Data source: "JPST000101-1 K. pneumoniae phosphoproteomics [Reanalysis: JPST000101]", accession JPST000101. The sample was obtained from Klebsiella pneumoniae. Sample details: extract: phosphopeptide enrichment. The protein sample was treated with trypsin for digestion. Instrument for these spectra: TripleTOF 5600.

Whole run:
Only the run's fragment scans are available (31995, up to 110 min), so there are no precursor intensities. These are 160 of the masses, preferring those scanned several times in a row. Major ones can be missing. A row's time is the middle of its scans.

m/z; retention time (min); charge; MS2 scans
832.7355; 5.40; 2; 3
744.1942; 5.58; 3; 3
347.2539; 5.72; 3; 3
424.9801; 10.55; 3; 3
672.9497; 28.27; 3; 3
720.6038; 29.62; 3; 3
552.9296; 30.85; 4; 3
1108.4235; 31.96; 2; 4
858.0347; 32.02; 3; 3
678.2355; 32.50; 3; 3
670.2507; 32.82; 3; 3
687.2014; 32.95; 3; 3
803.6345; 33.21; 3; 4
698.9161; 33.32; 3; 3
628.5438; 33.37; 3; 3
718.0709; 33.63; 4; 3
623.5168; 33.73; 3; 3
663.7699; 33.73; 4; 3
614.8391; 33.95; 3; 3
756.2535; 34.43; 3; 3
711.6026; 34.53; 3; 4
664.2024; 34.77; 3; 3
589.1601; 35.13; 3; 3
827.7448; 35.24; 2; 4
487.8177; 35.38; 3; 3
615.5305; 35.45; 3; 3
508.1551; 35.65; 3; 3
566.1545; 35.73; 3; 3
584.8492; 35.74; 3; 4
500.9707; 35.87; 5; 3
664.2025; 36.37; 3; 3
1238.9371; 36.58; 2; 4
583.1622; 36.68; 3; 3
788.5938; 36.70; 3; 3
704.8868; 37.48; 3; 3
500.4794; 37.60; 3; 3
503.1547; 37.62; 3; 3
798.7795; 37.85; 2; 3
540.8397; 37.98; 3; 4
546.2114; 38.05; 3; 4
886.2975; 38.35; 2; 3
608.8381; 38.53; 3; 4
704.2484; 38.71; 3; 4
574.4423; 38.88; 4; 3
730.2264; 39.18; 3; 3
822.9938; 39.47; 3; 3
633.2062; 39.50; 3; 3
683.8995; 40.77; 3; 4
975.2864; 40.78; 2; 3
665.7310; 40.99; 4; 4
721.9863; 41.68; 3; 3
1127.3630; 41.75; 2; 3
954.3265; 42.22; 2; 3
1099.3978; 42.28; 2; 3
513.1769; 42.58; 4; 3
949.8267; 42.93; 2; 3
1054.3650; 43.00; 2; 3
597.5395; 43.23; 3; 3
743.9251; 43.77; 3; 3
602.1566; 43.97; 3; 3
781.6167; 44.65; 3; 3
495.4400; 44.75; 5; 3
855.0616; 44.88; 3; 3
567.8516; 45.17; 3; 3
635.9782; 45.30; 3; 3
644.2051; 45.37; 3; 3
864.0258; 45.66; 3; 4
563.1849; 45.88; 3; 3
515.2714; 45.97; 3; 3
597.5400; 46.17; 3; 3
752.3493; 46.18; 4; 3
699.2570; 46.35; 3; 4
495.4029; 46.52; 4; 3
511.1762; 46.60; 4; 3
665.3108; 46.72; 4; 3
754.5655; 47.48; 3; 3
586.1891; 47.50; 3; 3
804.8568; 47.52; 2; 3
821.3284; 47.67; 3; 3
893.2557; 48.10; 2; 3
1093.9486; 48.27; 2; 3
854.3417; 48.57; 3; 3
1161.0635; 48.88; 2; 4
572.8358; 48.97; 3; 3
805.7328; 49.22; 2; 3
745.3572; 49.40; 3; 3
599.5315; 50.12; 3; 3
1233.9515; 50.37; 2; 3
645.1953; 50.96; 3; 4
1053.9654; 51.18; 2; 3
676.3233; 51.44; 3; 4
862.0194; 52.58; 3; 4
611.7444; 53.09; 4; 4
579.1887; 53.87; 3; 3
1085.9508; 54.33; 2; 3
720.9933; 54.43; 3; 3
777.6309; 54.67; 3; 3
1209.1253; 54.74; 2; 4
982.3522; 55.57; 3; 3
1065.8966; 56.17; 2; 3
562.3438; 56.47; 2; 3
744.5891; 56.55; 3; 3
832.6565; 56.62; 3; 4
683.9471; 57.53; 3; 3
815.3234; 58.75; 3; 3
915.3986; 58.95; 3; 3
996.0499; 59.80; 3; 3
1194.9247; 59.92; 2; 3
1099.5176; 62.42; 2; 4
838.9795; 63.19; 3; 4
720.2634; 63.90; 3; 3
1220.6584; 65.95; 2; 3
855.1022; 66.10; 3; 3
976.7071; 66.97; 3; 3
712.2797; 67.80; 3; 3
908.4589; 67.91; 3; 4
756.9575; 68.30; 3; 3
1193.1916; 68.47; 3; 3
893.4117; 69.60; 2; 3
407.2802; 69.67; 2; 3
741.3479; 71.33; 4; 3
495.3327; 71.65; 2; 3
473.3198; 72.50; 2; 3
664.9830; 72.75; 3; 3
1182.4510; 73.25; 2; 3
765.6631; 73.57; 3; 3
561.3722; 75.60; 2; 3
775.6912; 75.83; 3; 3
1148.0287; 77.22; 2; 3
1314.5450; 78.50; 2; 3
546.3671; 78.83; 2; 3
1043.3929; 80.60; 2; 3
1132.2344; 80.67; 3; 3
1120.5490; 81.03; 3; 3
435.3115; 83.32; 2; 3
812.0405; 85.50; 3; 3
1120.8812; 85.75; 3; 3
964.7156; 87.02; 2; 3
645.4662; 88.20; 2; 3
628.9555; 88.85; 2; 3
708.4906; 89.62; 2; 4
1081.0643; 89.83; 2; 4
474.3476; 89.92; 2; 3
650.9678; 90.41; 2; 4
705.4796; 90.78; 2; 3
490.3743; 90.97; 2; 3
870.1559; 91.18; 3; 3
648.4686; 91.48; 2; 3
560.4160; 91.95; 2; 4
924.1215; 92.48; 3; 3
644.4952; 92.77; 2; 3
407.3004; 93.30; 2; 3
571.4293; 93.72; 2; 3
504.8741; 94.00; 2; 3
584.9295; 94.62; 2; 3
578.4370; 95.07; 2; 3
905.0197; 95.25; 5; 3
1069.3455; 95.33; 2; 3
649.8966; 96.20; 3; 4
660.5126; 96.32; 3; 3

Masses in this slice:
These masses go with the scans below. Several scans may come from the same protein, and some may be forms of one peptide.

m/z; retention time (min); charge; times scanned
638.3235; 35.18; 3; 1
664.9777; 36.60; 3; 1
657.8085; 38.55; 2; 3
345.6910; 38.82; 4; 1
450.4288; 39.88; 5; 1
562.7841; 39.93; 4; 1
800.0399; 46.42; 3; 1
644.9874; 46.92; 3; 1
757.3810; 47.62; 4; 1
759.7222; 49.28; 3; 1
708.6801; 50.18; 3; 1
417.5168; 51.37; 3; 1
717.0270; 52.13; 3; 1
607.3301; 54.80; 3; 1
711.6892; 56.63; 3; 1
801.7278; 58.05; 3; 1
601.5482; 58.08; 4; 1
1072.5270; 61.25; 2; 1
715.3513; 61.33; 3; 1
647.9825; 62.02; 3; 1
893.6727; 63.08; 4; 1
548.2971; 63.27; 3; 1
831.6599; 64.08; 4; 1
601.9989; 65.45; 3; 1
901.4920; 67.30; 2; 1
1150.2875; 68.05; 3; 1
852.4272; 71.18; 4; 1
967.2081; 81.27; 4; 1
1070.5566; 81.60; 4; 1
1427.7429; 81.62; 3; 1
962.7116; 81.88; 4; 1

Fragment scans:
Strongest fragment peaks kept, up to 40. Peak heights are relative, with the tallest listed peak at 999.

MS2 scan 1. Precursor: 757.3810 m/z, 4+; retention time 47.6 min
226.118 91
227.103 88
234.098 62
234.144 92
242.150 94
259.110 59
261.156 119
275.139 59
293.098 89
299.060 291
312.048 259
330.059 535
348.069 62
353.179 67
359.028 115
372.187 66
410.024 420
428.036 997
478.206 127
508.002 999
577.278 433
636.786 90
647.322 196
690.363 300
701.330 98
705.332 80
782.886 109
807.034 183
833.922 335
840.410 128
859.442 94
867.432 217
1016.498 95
Interpreted peaks:
234.098	b3-H2O
261.156	y2
372.187	y3-H2O
478.206	b5
577.278	b6
647.322	y11^2
690.363	b7
782.886	y13^2
859.442	y7
867.432	b16^2
Top candidate: HGGPEVLQAVEFTPRDPAEHEIQVENK (high)

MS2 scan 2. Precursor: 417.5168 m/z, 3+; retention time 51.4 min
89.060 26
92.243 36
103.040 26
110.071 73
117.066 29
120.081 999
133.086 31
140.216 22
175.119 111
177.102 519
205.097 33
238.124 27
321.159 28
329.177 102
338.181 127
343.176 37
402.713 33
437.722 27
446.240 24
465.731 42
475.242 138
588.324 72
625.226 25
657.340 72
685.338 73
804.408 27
Interpreted peaks:
110.071	imm(H)
120.081	imm(F)
175.119	y1
177.102	a2
205.097	b2
238.124	y3^2
321.159	y2-NH3
329.177	y5-H3PO4^2
338.181	y2
402.713	y6-H3PO4^2
475.242	y3
588.324	y4
657.340	y5-H3PO4
804.408	y6-H3PO4
Top candidate: GFGSFS[Phospho]LHYR (very high)

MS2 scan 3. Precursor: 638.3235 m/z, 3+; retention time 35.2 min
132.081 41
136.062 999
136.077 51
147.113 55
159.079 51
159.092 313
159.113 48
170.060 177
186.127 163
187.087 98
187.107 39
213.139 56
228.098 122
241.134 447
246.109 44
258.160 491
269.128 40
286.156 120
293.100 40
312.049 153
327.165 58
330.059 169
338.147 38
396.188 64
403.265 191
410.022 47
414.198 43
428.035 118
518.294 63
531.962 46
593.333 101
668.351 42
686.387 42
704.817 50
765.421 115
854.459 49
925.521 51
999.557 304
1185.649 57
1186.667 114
Interpreted peaks:
147.113	y1
159.092	imm(W)
228.098	internal SAS-H2O
246.109	internal SAS
258.160	a2
286.156	b2
403.265	y4
518.294	y5
593.333	y12-H3PO4^2
686.387	y14-H3PO4^2
765.421	y16-H3PO4^2
999.557	y10-H3PO4
1185.649	y12-H3PO4
Top candidate: WVSASVSVGS[Phospho]QKVDAGKK (moderate); WVSASVS[Phospho]VGSQKVDAGKK (very low)

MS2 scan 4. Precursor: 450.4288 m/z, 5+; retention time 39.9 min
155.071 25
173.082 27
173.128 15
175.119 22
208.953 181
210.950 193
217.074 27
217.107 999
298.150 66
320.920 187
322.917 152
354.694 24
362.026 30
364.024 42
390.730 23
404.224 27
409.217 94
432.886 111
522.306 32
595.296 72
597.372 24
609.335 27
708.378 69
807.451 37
Interpreted peaks:
175.119	y1
298.150	b5^2
354.694	b6^2
404.224	b7^2
409.217	y3
522.306	y4
595.296	b5
609.335	y5
708.378	b6
807.451	b7
Top candidate: SHRVDLVIC[Carbamidomethyl]GNHNHSLFSR (high)

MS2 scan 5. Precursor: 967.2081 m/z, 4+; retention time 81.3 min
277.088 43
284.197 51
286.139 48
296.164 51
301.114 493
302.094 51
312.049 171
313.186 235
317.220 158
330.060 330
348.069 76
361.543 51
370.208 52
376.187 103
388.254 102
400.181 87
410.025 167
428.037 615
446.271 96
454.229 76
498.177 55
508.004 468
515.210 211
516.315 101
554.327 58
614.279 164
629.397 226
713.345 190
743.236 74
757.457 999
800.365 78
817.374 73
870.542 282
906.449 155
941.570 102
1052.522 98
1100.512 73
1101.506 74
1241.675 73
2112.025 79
Interpreted peaks:
286.139	internal DAV
301.114	b3
313.186	internal IQA
317.220	y3
370.208	internal GALQ
388.254	y4
400.181	b4
498.177	b5-NH3
515.210	b5
516.315	y5
614.279	b6
629.397	y6
713.345	b7
757.457	y8
800.365	b8
870.542	y9
941.570	y10
1100.512	b10
1101.506	b10 M+1
Top candidate: NDAVDVVSNWMTSGEDIQAIASNNDEM[Oxidation]AIGALQALGK via the M+2 peak (low); NDAVDVVSNWM[Oxidation]TSGEDIQAIASNNDEMAIGALQALGK via the M+2 peak (very low)

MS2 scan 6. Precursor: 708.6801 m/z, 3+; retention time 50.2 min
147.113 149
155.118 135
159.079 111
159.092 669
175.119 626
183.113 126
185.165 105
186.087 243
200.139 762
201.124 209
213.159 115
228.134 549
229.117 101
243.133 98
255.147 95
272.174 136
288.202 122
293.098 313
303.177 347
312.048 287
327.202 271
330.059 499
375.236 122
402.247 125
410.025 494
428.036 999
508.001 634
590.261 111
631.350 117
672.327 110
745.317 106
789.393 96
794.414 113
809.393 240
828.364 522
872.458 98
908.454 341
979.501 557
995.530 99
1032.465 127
Interpreted peaks:
159.092	imm(W)
175.119	y1
288.202	y2
375.236	y3
631.350	y5
745.317	b7
794.414	y6
828.364	b8-H2O
908.454	y7
979.501	y8
1032.465	b9
Top candidate: THSGQYATWIANYQQSIR (very high)

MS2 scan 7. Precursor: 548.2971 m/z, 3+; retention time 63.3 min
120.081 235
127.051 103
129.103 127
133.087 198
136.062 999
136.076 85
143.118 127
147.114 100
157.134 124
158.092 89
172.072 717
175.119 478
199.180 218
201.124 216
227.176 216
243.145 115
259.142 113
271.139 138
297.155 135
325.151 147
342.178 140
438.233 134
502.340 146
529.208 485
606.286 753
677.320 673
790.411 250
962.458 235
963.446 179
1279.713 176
Interpreted peaks:
158.092	y1-NH3
172.072	b2
175.119	y1
199.180	internal IL-CO
227.176	internal IL
243.145	a3
259.142	y2-NH3
271.139	b3
325.151	b4-NH3
342.178	b4
438.233	b5-NH3
606.286	y5
677.320	y6
790.411	y7
962.458	y9
Top candidate: GNVAILLGDLANESTR (very high)

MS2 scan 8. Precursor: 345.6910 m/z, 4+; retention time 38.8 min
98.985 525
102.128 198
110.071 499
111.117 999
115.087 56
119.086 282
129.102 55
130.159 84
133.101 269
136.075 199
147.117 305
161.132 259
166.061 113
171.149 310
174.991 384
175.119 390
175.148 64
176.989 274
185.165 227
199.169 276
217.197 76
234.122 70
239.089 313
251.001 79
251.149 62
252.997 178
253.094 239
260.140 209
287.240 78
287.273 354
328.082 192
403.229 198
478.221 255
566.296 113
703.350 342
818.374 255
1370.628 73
Interpreted peaks:
110.071	imm(H)
136.075	imm(Y)
175.119	y1
185.165	a2
403.229	y3
478.221	y7^2
566.296	y4
703.350	y5
818.374	y6
Top candidate: LVVLHDHYLDR (very high)

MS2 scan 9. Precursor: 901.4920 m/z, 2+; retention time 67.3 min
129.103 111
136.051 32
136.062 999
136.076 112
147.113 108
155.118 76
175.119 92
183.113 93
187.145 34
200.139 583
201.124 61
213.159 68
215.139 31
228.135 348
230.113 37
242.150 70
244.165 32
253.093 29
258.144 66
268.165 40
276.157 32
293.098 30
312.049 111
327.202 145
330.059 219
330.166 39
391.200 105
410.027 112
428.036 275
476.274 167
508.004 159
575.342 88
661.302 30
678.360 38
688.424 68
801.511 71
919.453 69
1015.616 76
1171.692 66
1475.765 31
Interpreted peaks:
129.103	y1-H2O
147.113	y1
200.139	a2
228.135	b2
258.144	y2-H2O
276.157	y2
327.202	b3
330.166	internal SLE
476.274	y4
575.342	y5
688.424	y6
801.511	y7
1015.616	y9
1171.692	y11
1475.765	y14
Top candidate: NIVGSC[Carbamidomethyl]GVDVLLVSLEK (very high)

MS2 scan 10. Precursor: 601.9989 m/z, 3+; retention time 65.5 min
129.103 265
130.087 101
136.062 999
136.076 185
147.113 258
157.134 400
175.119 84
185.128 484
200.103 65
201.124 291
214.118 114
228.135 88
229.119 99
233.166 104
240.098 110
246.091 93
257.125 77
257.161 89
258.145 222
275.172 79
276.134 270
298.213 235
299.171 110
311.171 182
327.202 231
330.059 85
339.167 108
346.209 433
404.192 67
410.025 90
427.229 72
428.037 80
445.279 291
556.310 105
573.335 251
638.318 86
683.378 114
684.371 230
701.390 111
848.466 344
Interpreted peaks:
129.103	y1-H2O
130.087	y1-NH3
147.113	y1
157.134	a2
185.128	b2
200.103	internal AQ
201.124	internal SL
214.118	internal VN
228.135	internal QV
246.091	internal NM
257.125	internal QQ
257.161	y2-H2O
258.145	y2-NH3
275.172	y2
276.134	internal FQ
298.213	b3
299.171	internal QVA
327.202	internal LVN
346.209	y3
404.192	internal FQQ
427.229	internal QQVA
445.279	y4
556.310	y5-NH3
573.335	y5
684.371	y6-NH3
701.390	y6
848.466	y7
Top candidate: IALVNMNSLFQQVAQK (very high)

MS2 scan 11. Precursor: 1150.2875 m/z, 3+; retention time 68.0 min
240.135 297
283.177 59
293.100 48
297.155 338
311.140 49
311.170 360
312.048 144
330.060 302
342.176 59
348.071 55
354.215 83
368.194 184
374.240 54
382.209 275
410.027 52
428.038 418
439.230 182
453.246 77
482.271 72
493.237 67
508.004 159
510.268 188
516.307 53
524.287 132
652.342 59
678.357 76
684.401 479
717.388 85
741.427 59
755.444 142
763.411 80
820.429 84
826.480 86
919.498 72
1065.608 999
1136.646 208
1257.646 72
Interpreted peaks:
240.135	internal AAP
297.155	internal PAQ
311.170	internal AAPA
342.176	internal AQAA
368.194	internal APAQ
374.240	y4
382.209	internal PAAAA
439.230	internal PAQAA
510.268	internal PAQAAA
684.401	y8
755.444	y9
826.480	y10
1065.608	y13
1136.646	y14
Top candidate: VSTGSLIM[Oxidation]IFEVAGAAPAAAPAQAAAPAAAAPAAAAGVK via the M+1 peak (low)

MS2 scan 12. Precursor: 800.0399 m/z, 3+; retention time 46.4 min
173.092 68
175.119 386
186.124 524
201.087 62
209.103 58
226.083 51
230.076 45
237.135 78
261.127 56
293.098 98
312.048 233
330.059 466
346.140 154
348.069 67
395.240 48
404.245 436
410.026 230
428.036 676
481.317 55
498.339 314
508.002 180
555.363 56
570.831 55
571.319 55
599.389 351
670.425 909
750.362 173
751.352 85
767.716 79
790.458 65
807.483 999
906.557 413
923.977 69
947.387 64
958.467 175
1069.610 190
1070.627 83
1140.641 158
Interpreted peaks:
173.092	a2
175.119	y1
186.124	internal GK
201.087	b2
209.103	internal HA
230.076	internal ND
237.135	internal VH
395.240	y7-H2O^2
404.245	y7^2
481.317	y4-NH3
498.339	y4
570.831	y10^2
599.389	y5
670.425	y6
790.458	y7-NH3
807.483	y7
906.557	y8
1069.610	y9
Top candidate: AEGKS[Phospho]EFAENDAYVHATPLIR (high)

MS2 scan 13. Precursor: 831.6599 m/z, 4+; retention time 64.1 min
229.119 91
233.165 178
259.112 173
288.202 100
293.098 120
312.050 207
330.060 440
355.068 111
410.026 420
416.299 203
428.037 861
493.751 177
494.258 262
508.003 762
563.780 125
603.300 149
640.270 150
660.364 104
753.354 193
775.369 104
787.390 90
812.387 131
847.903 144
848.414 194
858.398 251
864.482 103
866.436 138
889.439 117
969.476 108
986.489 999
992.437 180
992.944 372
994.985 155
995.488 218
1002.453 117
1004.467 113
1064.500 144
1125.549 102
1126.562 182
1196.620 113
Interpreted peaks:
416.299	y3
493.751	y8^2
640.270	b6
660.364	y5
753.354	b7
812.387	b14^2
847.903	b15^2
866.436	b8
889.439	y7
969.476	y8-NH3
986.489	y8
1064.500	b19^2
1196.620	y10
Top candidate: HATNSELLC[Carbamidomethyl]EAFLHAFTGQPLPNDEDLRK (high)

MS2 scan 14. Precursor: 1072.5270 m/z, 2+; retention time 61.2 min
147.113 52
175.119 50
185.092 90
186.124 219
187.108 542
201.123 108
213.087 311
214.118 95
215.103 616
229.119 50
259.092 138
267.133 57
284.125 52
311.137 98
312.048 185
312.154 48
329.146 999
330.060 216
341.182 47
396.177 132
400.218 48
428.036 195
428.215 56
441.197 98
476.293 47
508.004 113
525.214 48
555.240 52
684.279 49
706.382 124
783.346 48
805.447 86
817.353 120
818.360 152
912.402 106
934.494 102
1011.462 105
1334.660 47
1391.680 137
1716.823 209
Interpreted peaks:
147.113	y1
185.092	internal PD-CO
186.124	internal VN-CO
187.108	a2
201.123	internal VT
213.087	internal PD
214.118	internal VN
215.103	b2
229.119	internal DI
311.137	b3-H2O
312.154	internal VPD
329.146	b3
400.218	a4
428.215	b4
476.293	y4
555.240	internal PDIGGD
706.382	y6
805.447	y7
934.494	y8
1334.660	y12
1391.680	y13
1716.823	y16
Top candidate: DVNVPDIGGDEVEVTEVMVK (very high)

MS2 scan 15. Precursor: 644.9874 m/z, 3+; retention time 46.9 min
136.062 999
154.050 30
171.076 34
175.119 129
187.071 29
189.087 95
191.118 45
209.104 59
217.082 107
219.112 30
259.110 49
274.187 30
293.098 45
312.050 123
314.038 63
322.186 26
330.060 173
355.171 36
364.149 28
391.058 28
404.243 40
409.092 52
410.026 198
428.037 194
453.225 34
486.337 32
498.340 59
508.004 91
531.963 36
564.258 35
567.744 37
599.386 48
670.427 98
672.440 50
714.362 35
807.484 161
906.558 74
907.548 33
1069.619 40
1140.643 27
Compared with scan 12, this peptide measures about 465.16 Da lighter. The peaks in common include scan 12's y1, y4, y5, y6, y7, y7^2, y8 and y9.
Interpreted peaks:
175.119	y1
189.087	a2
217.082	b2
364.149	b3
404.243	y7^2
498.340	y4
599.386	y5
670.427	y6
807.484	y7
906.558	y8
1069.619	y9
1140.643	y10
Top candidate: SEFAENDAYVHATPLIR (very high)

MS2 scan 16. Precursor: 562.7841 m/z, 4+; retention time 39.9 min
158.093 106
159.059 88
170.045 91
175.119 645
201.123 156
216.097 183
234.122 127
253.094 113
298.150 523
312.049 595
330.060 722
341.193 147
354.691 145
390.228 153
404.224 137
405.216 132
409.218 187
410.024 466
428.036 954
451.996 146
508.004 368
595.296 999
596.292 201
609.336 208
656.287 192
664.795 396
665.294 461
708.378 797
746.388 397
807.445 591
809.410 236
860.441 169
The same neutral mass as scan 4, at another charge and at about the same time. Shared peaks include scan 4's b5^2, b6, b6^2, b7, b7^2, y1, y3 and y5.
Interpreted peaks:
158.093	y1-NH3
175.119	y1
201.123	internal SL
298.150	b5^2
354.691	b6^2
404.224	b7^2
409.218	y3
595.296	b5
609.336	y5
656.287	y11-NH3^2
664.795	y11^2
665.294	y11^2 M+1
708.378	b6
746.388	y6
807.445	b7
860.441	y7
Top candidate: SHRVDLVIC[Carbamidomethyl]GNHNHSLFSR (very high)

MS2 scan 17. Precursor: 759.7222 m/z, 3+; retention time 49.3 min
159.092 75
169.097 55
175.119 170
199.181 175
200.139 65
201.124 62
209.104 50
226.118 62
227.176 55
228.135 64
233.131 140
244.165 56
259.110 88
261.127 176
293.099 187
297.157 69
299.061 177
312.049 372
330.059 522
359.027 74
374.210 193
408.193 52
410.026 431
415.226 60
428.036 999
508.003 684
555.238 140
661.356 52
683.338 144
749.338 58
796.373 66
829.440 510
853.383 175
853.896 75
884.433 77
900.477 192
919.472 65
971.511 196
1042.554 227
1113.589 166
Interpreted peaks:
199.181	a2
227.176	b2
297.157	internal PAQ
374.210	b3
408.193	internal M[Oxidation]IF
415.226	y7^2
555.238	internal PAQEE
661.356	y5
683.338	internal PAQEEK
829.440	y7
900.477	y8
971.511	y9
1042.554	y10
1113.589	y11
Top candidate: LIM[Oxidation]IFDSAEGAAAAAPAQEEKK (high)

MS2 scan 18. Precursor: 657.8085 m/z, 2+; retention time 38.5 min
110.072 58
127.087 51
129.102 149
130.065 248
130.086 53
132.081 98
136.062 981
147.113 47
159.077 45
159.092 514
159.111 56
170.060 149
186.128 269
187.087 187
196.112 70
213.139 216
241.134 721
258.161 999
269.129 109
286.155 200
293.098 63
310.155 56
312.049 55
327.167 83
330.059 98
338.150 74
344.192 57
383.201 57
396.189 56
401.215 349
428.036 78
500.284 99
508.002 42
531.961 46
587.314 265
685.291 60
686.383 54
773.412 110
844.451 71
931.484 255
Interpreted peaks:
129.102	y1-H2O
130.086	y1-NH3
147.113	y1
159.077	internal SA
159.092	imm(W)
258.161	a2
286.155	b2
344.192	y3-H3PO4
401.215	y4-H3PO4
500.284	y5-H3PO4
587.314	y6-H3PO4
685.291	y6
686.383	y7-H3PO4
773.412	y8-H3PO4
844.451	y9-H3PO4
931.484	y10-H3PO4
Top candidate: WVSASVSVGS[Phospho]QK (very high)

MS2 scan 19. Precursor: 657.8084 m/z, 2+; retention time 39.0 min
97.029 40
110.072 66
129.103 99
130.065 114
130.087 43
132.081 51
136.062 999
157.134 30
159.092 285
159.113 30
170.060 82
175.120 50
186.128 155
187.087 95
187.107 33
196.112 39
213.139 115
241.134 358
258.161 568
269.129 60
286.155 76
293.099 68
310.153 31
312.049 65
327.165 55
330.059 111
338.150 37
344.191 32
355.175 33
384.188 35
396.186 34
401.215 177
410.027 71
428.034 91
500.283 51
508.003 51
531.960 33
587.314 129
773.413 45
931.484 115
Interpreted peaks:
129.103	y1-H2O
130.087	y1-NH3
159.092	imm(W)
258.161	a2
286.155	b2
344.191	y3-H3PO4
355.175	b3-H2O
401.215	y4-H3PO4
500.283	y5-H3PO4
587.314	y6-H3PO4
773.413	y8-H3PO4
931.484	y10-H3PO4
Top candidate: WVSASVSVGS[Phospho]QK (very high)

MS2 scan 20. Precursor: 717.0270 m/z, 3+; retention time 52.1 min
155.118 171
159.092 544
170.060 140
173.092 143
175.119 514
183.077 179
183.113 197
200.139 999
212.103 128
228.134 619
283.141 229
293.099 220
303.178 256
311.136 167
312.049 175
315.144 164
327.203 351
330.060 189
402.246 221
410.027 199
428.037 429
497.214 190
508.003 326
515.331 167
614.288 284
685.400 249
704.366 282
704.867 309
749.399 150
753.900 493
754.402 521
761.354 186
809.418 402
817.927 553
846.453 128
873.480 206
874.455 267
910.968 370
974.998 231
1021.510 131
Interpreted peaks:
159.092	imm(W)
173.092	a2
175.119	y1
183.077	b2-H2O
311.136	b4-H2O
315.144	internal GAW
327.203	internal VIN
497.214	b5-H2O
704.366	y11^2
704.867	y11^2 M+1
753.900	y12^2
754.402	y12^2 M+1
809.418	y13-NH3^2
817.927	y13^2
910.968	y14^2
974.998	y16^2
Top candidate: EAGAWQVINYREESIVER (high)

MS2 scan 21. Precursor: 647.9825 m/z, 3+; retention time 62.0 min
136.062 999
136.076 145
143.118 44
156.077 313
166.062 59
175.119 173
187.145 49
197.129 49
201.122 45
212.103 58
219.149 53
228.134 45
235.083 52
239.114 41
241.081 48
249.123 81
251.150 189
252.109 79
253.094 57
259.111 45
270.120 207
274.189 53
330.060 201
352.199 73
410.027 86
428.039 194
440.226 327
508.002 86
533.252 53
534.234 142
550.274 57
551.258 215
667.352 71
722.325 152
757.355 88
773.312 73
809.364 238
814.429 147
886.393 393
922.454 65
Interpreted peaks:
156.077	y1
212.103	y4-NH3^2
251.150	b2
252.109	y2-H2O
253.094	y2-NH3
270.120	y2
352.199	b3
440.226	y4
551.258	y5-NH3
667.352	y6
757.355	b6
814.429	y7
886.393	b7
Top candidate: IHTFEEEIEFVQGLNH (very high)

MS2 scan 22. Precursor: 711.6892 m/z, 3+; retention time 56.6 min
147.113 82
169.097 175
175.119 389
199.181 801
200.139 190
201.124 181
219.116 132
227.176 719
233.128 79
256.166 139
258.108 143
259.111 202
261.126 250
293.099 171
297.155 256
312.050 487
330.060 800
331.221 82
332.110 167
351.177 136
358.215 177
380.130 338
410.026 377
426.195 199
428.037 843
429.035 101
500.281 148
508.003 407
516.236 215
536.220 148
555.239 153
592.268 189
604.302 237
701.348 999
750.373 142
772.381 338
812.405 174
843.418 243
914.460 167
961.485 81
Interpreted peaks:
147.113	y1
199.181	a2
227.176	b2
258.108	internal AEG
297.155	internal PAQ
351.177	y6^2
358.215	b3
516.236	y4-NH3
555.239	internal PAQEE
604.302	y5
701.348	y6
772.381	y7
843.418	y8
914.460	y9
Top candidate: LIMIFDSAEGAAAAAPAQEEK (high)

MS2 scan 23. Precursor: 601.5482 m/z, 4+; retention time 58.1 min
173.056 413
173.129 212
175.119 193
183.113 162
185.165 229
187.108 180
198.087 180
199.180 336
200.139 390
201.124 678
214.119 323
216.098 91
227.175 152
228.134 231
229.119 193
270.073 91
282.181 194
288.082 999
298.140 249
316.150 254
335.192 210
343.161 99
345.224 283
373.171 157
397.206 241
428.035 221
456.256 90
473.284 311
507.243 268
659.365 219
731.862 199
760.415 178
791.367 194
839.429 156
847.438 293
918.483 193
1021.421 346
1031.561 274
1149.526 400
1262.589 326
Interpreted peaks:
173.056	b2
270.073	b3-H2O
288.082	b3
298.140	internal DVT-H2O
316.150	internal DVT
335.192	y3
343.161	internal NID
507.243	y5
731.862	y13^2
791.367	y7
1021.421	y9
1149.526	y10
1262.589	y11
Top candidate: DGDIVNIDVTVIKDDFHGDTSK (high)

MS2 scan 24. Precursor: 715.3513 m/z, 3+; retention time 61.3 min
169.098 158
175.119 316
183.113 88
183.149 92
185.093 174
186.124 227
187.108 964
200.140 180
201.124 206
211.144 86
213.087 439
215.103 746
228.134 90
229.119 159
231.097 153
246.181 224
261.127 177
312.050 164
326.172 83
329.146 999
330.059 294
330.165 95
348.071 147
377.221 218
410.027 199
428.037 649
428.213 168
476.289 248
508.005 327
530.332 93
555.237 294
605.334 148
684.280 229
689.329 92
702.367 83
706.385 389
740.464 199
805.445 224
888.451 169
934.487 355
Same neutral mass as scan 14, at another charge and at about the same time. Shared peaks include scan 14's b2, b3, b4, y4, y6, y7 and y8.
Interpreted peaks:
183.113	internal VT-H2O
185.093	internal PD-CO
187.108	a2
201.124	internal VT
213.087	internal PD
215.103	b2
228.134	internal IGG
229.119	internal DI
231.097	internal TE
246.181	y2
326.172	internal PDI
329.146	b3
330.165	internal EVT
377.221	y3
428.213	b4
476.289	y4
555.237	internal PDIGGD
605.334	y5
706.385	y6
805.445	y7
934.487	y8
Top candidate: DVNVPDIGGDEVEVTEVMVK (very high)

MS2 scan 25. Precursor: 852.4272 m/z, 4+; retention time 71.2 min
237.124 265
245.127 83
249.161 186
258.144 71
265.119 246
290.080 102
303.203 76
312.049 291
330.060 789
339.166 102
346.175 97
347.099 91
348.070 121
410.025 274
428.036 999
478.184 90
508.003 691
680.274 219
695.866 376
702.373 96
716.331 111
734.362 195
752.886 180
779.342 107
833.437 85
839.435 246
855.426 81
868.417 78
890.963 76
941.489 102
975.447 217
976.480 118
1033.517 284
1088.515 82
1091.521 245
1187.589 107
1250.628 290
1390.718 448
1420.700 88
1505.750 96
Interpreted peaks:
258.144	internal SIG
303.203	y3
680.274	b6
695.866	y13^2
702.373	y7
752.886	y14^2
779.342	b7
839.435	y8
890.963	y16^2
941.489	y17^2
976.480	y9
1033.517	y10
1390.718	y13
Top candidate: AVC[Carbamidomethyl]EGYVYNSIGIVTYLNPFIGHHNGDIVGK (high)

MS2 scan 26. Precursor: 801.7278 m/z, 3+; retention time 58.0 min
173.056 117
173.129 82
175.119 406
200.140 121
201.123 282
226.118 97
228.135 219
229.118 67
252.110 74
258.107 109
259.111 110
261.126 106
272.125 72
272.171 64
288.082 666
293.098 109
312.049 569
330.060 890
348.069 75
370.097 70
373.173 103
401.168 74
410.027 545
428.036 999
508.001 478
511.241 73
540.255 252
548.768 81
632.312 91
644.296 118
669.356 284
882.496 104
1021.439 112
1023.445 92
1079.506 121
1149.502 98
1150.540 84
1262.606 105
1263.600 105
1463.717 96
The same neutral mass as scan 23, in a different charge state and at about the same time. Recurring here: that scan's b2, b3, y9, y10 and y11.
Interpreted peaks:
173.056	b2
288.082	b3
373.173	a4
401.168	b4
644.296	y6
1021.439	y9
1149.502	y10
1262.606	y11
1263.600	y11 M+1
Top candidate: DGDIVNIDVTVIKDDFHGDTSK (high)

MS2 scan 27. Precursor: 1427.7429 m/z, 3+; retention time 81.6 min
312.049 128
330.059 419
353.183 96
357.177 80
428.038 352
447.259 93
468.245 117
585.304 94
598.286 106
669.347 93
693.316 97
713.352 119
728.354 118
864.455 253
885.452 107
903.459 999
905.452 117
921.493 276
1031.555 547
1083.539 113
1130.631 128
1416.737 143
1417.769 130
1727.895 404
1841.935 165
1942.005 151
Interpreted peaks:
447.259	y4
598.286	internal PVDTNA
693.316	y6
728.354	b7
864.455	y16^2
885.452	y8-H2O
903.459	y8
921.493	y17^2
1031.555	y9
1083.539	b10
1130.631	y10
1416.737	y13
1727.895	y16
1841.935	y17
Top candidate: GDVSQQLQQVQNFIGQGVDAIIVNPVDTNAVKPIMDQATK via the M+2 peak (moderate); GDVSQQLQQVQN[Deamidated]FIGQGVDAIIVNPVDTNAVKPIMDQATK via the M+1 peak (very low)

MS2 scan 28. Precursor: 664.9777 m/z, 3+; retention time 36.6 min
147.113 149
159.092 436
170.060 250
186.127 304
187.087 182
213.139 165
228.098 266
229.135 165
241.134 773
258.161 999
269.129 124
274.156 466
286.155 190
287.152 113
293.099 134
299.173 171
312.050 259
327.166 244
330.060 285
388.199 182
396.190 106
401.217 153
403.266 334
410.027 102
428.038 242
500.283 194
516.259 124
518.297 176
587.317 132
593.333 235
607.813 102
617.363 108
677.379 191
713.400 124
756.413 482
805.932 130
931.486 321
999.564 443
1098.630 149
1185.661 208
Interpreted peaks:
147.113	y1
159.092	imm(W)
258.161	a2
286.155	b2
403.266	y4
500.283	y5-H2O
518.297	y5
593.333	y12-H3PO4^2
617.363	y6
999.564	y10-H3PO4
1098.630	y11-H3PO4
1185.661	y12-H3PO4
Top candidate: WVS[Phospho]ASVSVGS[Phospho]QKVDAGKK (low); WVSAS[Phospho]VSVGS[Phospho]QKVDAGKK (very low)

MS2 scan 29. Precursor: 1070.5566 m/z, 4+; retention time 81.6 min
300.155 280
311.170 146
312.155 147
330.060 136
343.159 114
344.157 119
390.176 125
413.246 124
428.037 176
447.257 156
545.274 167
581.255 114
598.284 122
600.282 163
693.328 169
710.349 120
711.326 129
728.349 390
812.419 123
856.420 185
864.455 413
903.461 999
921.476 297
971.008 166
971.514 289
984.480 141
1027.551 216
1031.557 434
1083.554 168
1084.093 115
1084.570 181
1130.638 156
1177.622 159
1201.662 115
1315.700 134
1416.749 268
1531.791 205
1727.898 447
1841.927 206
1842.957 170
Interpreted peaks:
300.155	internal DAI
311.170	internal VNP
312.155	internal PVD
343.159	internal GVDA
344.157	internal SQQ
390.176	internal QNF
447.257	y4
598.284	internal PVDTNA
693.328	y6
710.349	b7-H2O
711.326	b7-NH3
728.349	b7
856.420	b8
864.455	y16^2
903.461	y8
921.476	y17^2
971.008	y18^2
971.514	y18^2 M+1
984.480	b9
1027.551	y19^2
1031.557	y9
1083.554	b10
1084.093	y20^2
1130.638	y10
1201.662	y11
1315.700	y12
1416.749	y13
1531.791	y14
1727.898	y16
1841.927	y17
Top candidate: GDVSQQLQQVQNFIGQGVDAIIVNPVDTNAVKPIMDQATK (high)

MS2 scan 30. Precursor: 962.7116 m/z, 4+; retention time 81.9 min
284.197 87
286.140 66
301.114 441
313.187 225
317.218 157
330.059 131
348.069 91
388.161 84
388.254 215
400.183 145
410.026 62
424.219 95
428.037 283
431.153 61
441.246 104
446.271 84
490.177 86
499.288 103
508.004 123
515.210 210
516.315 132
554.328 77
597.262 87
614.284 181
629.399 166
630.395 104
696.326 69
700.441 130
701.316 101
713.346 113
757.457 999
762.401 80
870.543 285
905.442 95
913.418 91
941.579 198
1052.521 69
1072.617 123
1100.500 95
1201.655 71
Interpreted peaks:
286.140	internal DAV
301.114	b3
313.187	internal IQA
317.218	y3
388.161	internal SNW
388.254	y4
400.183	b4
431.153	internal SNND
499.288	y5-NH3
515.210	b5
516.315	y5
614.284	b6
629.399	y6
696.326	b7-NH3
700.441	y7
713.346	b7
757.457	y8
870.543	y9
905.442	y35^4
941.579	y10
1072.617	y11
1100.500	b10
1201.655	y12
Top candidate: NDAVDVVSNWMTSGEDIQAIASNNDEMAIGALQALGK (high)

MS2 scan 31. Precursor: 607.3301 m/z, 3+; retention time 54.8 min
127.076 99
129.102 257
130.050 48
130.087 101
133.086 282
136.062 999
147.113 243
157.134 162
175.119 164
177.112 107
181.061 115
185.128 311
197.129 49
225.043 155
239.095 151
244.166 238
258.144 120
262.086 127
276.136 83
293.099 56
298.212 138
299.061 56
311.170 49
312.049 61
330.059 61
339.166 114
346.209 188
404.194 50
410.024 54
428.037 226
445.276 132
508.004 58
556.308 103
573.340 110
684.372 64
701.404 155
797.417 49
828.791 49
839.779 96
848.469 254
Against scan 10, the neutral mass is about 15.99 Da heavier. Shared peaks include that scan's b2, b3, y1, y3, y4, y5, y6 and y7.
Interpreted peaks:
129.102	y1-H2O
130.087	y1-NH3
147.113	y1
157.134	a2
185.128	b2
258.144	y2-NH3
298.212	b3
346.209	y3
404.194	internal FQQ
445.276	y4
556.308	y5-NH3
573.340	y5
684.372	y6-NH3
701.404	y6
848.469	y7
Top candidate: IALVNM[Oxidation]NSLFQQVAQK (very high)

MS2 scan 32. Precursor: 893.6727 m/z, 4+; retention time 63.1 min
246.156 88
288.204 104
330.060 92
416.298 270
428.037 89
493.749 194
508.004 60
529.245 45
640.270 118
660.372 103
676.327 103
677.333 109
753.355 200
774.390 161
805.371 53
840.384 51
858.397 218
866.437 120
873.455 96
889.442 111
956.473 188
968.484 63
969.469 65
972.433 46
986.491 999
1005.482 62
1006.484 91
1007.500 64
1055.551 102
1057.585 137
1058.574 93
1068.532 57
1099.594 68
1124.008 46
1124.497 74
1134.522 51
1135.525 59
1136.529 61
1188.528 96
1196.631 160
Interpreted peaks:
416.298	y3
493.749	y8^2
640.270	b6
660.372	y5
753.355	b7
866.437	b8
889.442	y7
968.484	y8-H2O
969.469	y8-NH3
986.491	y8
1124.497	b18^2
1188.528	b19^2
1196.631	y10
Top candidate: HATNSELLC[Glutathione]EAFLHAFTGQPLPNDEDLRK (very low)

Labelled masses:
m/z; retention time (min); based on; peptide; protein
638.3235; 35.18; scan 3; WVSASVSVGS[Phospho]QKVDAGKK (site uncertain); VWA domain-containing protein (A0ABD7J463)
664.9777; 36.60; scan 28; WVS[Phospho]ASVSVGS[Phospho]QKVDAGKK (site uncertain); VWA domain-containing protein (A0ABD7J463)
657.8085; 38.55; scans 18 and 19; WVSASVSVGS[Phospho]QK; VWA domain-containing protein (A0ABD7J463)
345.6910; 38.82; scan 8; LVVLHDHYLDR; glpQ
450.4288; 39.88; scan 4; SHRVDLVIC[Carbamidomethyl]GNHNHSLFSR; Universal stress protein (A0ABD7NHX6)
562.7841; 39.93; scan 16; SHRVDLVIC[Carbamidomethyl]GNHNHSLFSR; Universal stress protein (A0ABD7NHX6)
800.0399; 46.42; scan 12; AEGKS[Phospho]EFAENDAYVHATPLIR; Acetyltransferase component of pyruvate dehydrogenase complex (A0A483G2U4)
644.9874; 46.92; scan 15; SEFAENDAYVHATPLIR; Acetyltransferase component of pyruvate dehydrogenase complex (A0A483G2U4)
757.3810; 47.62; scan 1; HGGPEVLQAVEFTPRDPAEHEIQVENK; NADPH:quinone reductase (A0A485WNV2)
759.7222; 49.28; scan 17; LIM[Oxidation]IFDSAEGAAAAAPAQEEKK; Acetyltransferase component of pyruvate dehydrogenase complex (A0A483G2U4)
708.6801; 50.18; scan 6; THSGQYATWIANYQQSIR; Mannonate dehydratase (A0A2L1BWB9)
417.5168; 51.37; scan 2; GFGSFS[Phospho]LHYR; ihfB
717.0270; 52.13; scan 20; EAGAWQVINYREESIVER; NADPH:quinone reductase (A0A485WNV2)
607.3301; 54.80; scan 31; IALVNM[Oxidation]NSLFQQVAQK; skp
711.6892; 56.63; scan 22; LIMIFDSAEGAAAAAPAQEEK; Acetyltransferase component of pyruvate dehydrogenase complex (A0A483G2U4)
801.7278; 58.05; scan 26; DGDIVNIDVTVIKDDFHGDTSK; Methionine aminopeptidase (A0ABD7NQK9)
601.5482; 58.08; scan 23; DGDIVNIDVTVIKDDFHGDTSK; Methionine aminopeptidase (A0ABD7NQK9)
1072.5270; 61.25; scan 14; DVNVPDIGGDEVEVTEVMVK; Acetyltransferase component of pyruvate dehydrogenase complex (A0A483G2U4)
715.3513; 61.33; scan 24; DVNVPDIGGDEVEVTEVMVK; Acetyltransferase component of pyruvate dehydrogenase complex (A0A483G2U4)
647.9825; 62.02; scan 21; IHTFEEEIEFVQGLNH; glpQ
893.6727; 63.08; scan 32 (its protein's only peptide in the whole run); HATNSELLC[Glutathione]EAFLHAFTGQPLPNDEDLRK (only a guess); metJ, if the peptide is right (rests on one peptide)
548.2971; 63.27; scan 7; GNVAILLGDLANESTR; Sugar ABC transporter substrate-binding protein (A0AAW9URE3)
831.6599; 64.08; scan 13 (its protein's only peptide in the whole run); HATNSELLC[Carbamidomethyl]EAFLHAFTGQPLPNDEDLRK; metJ (rests on one peptide)
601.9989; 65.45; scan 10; IALVNMNSLFQQVAQK; skp
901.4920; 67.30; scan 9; NIVGSC[Carbamidomethyl]GVDVLLVSLEK; Universal stress protein (A0ABD7NHX6)
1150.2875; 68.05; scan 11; VSTGSLIM[Oxidation]IFEVAGAAPAAAPAQAAAPAAAAPAAAAGVK via the M+1 peak (uncertain); Acetyltransferase component of pyruvate dehydrogenase complex (A0A483G2U4), if the peptide is right
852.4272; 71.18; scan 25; AVC[Carbamidomethyl]EGYVYNSIGIVTYLNPFIGHHNGDIVGK; aspA
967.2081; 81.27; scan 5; NDAVDVVSNWMTSGEDIQAIASNNDEM[Oxidation]AIGALQALGK via the M+2 peak (uncertain); Sugar ABC transporter substrate-binding protein (A0AAW9URE3), if the peptide is right
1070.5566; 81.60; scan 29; GDVSQQLQQVQNFIGQGVDAIIVNPVDTNAVKPIMDQATK; Sugar ABC transporter substrate-binding protein (A0AAW9URE3)
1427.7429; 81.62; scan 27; GDVSQQLQQVQNFIGQGVDAIIVNPVDTNAVKPIMDQATK via the M+2 peak (uncertain); Sugar ABC transporter substrate-binding protein (A0AAW9URE3)
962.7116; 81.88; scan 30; NDAVDVVSNWMTSGEDIQAIASNNDEMAIGALQALGK; Sugar ABC transporter substrate-binding protein (A0AAW9URE3)

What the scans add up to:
- Scans 1 and 20: 2 peptides of NADPH:quinone reductase (FXN67_20930, A0A485WNV2). These scans cover residues 10-36 and 183-200 of its 327 residues.
- Scans 3, 18, 19 and 28: 2 peptides of VWA domain-containing protein (EAO17_29435, A0ABD7J463). These scans cover residues 176-193 of its 212 residues.
- Scans 4, 9 and 16: 2 peptides of Universal stress protein (uspA_1, A0ABD7NHX6). These scans cover residues 100-118 and 125-141 of its 142 residues.
- Scans 7, 27, 29 and 30: 3 peptides of Sugar ABC transporter substrate-binding protein (FME62_03985, A0AAW9URE3). These scans cover residues 64-103, 149-164 and 193-229 of its 307 residues. Scan 5 may belong here too.
- Scans 8 and 21: 2 peptides of glycerophosphodiester phosphodiesterase (glpQ, A0A378AMG9). These scans cover residues 71-81 and 142-157 of its 409 residues.
- Scans 12, 14, 15, 17, 22 and 24: 5 peptides of Acetyltransferase component of pyruvate dehydrogenase complex (ETE62_02810, A0A483G2U4). These scans cover residues 70-91, 208-227 and 315-335 of its 632 residues. Scan 11 may belong here too.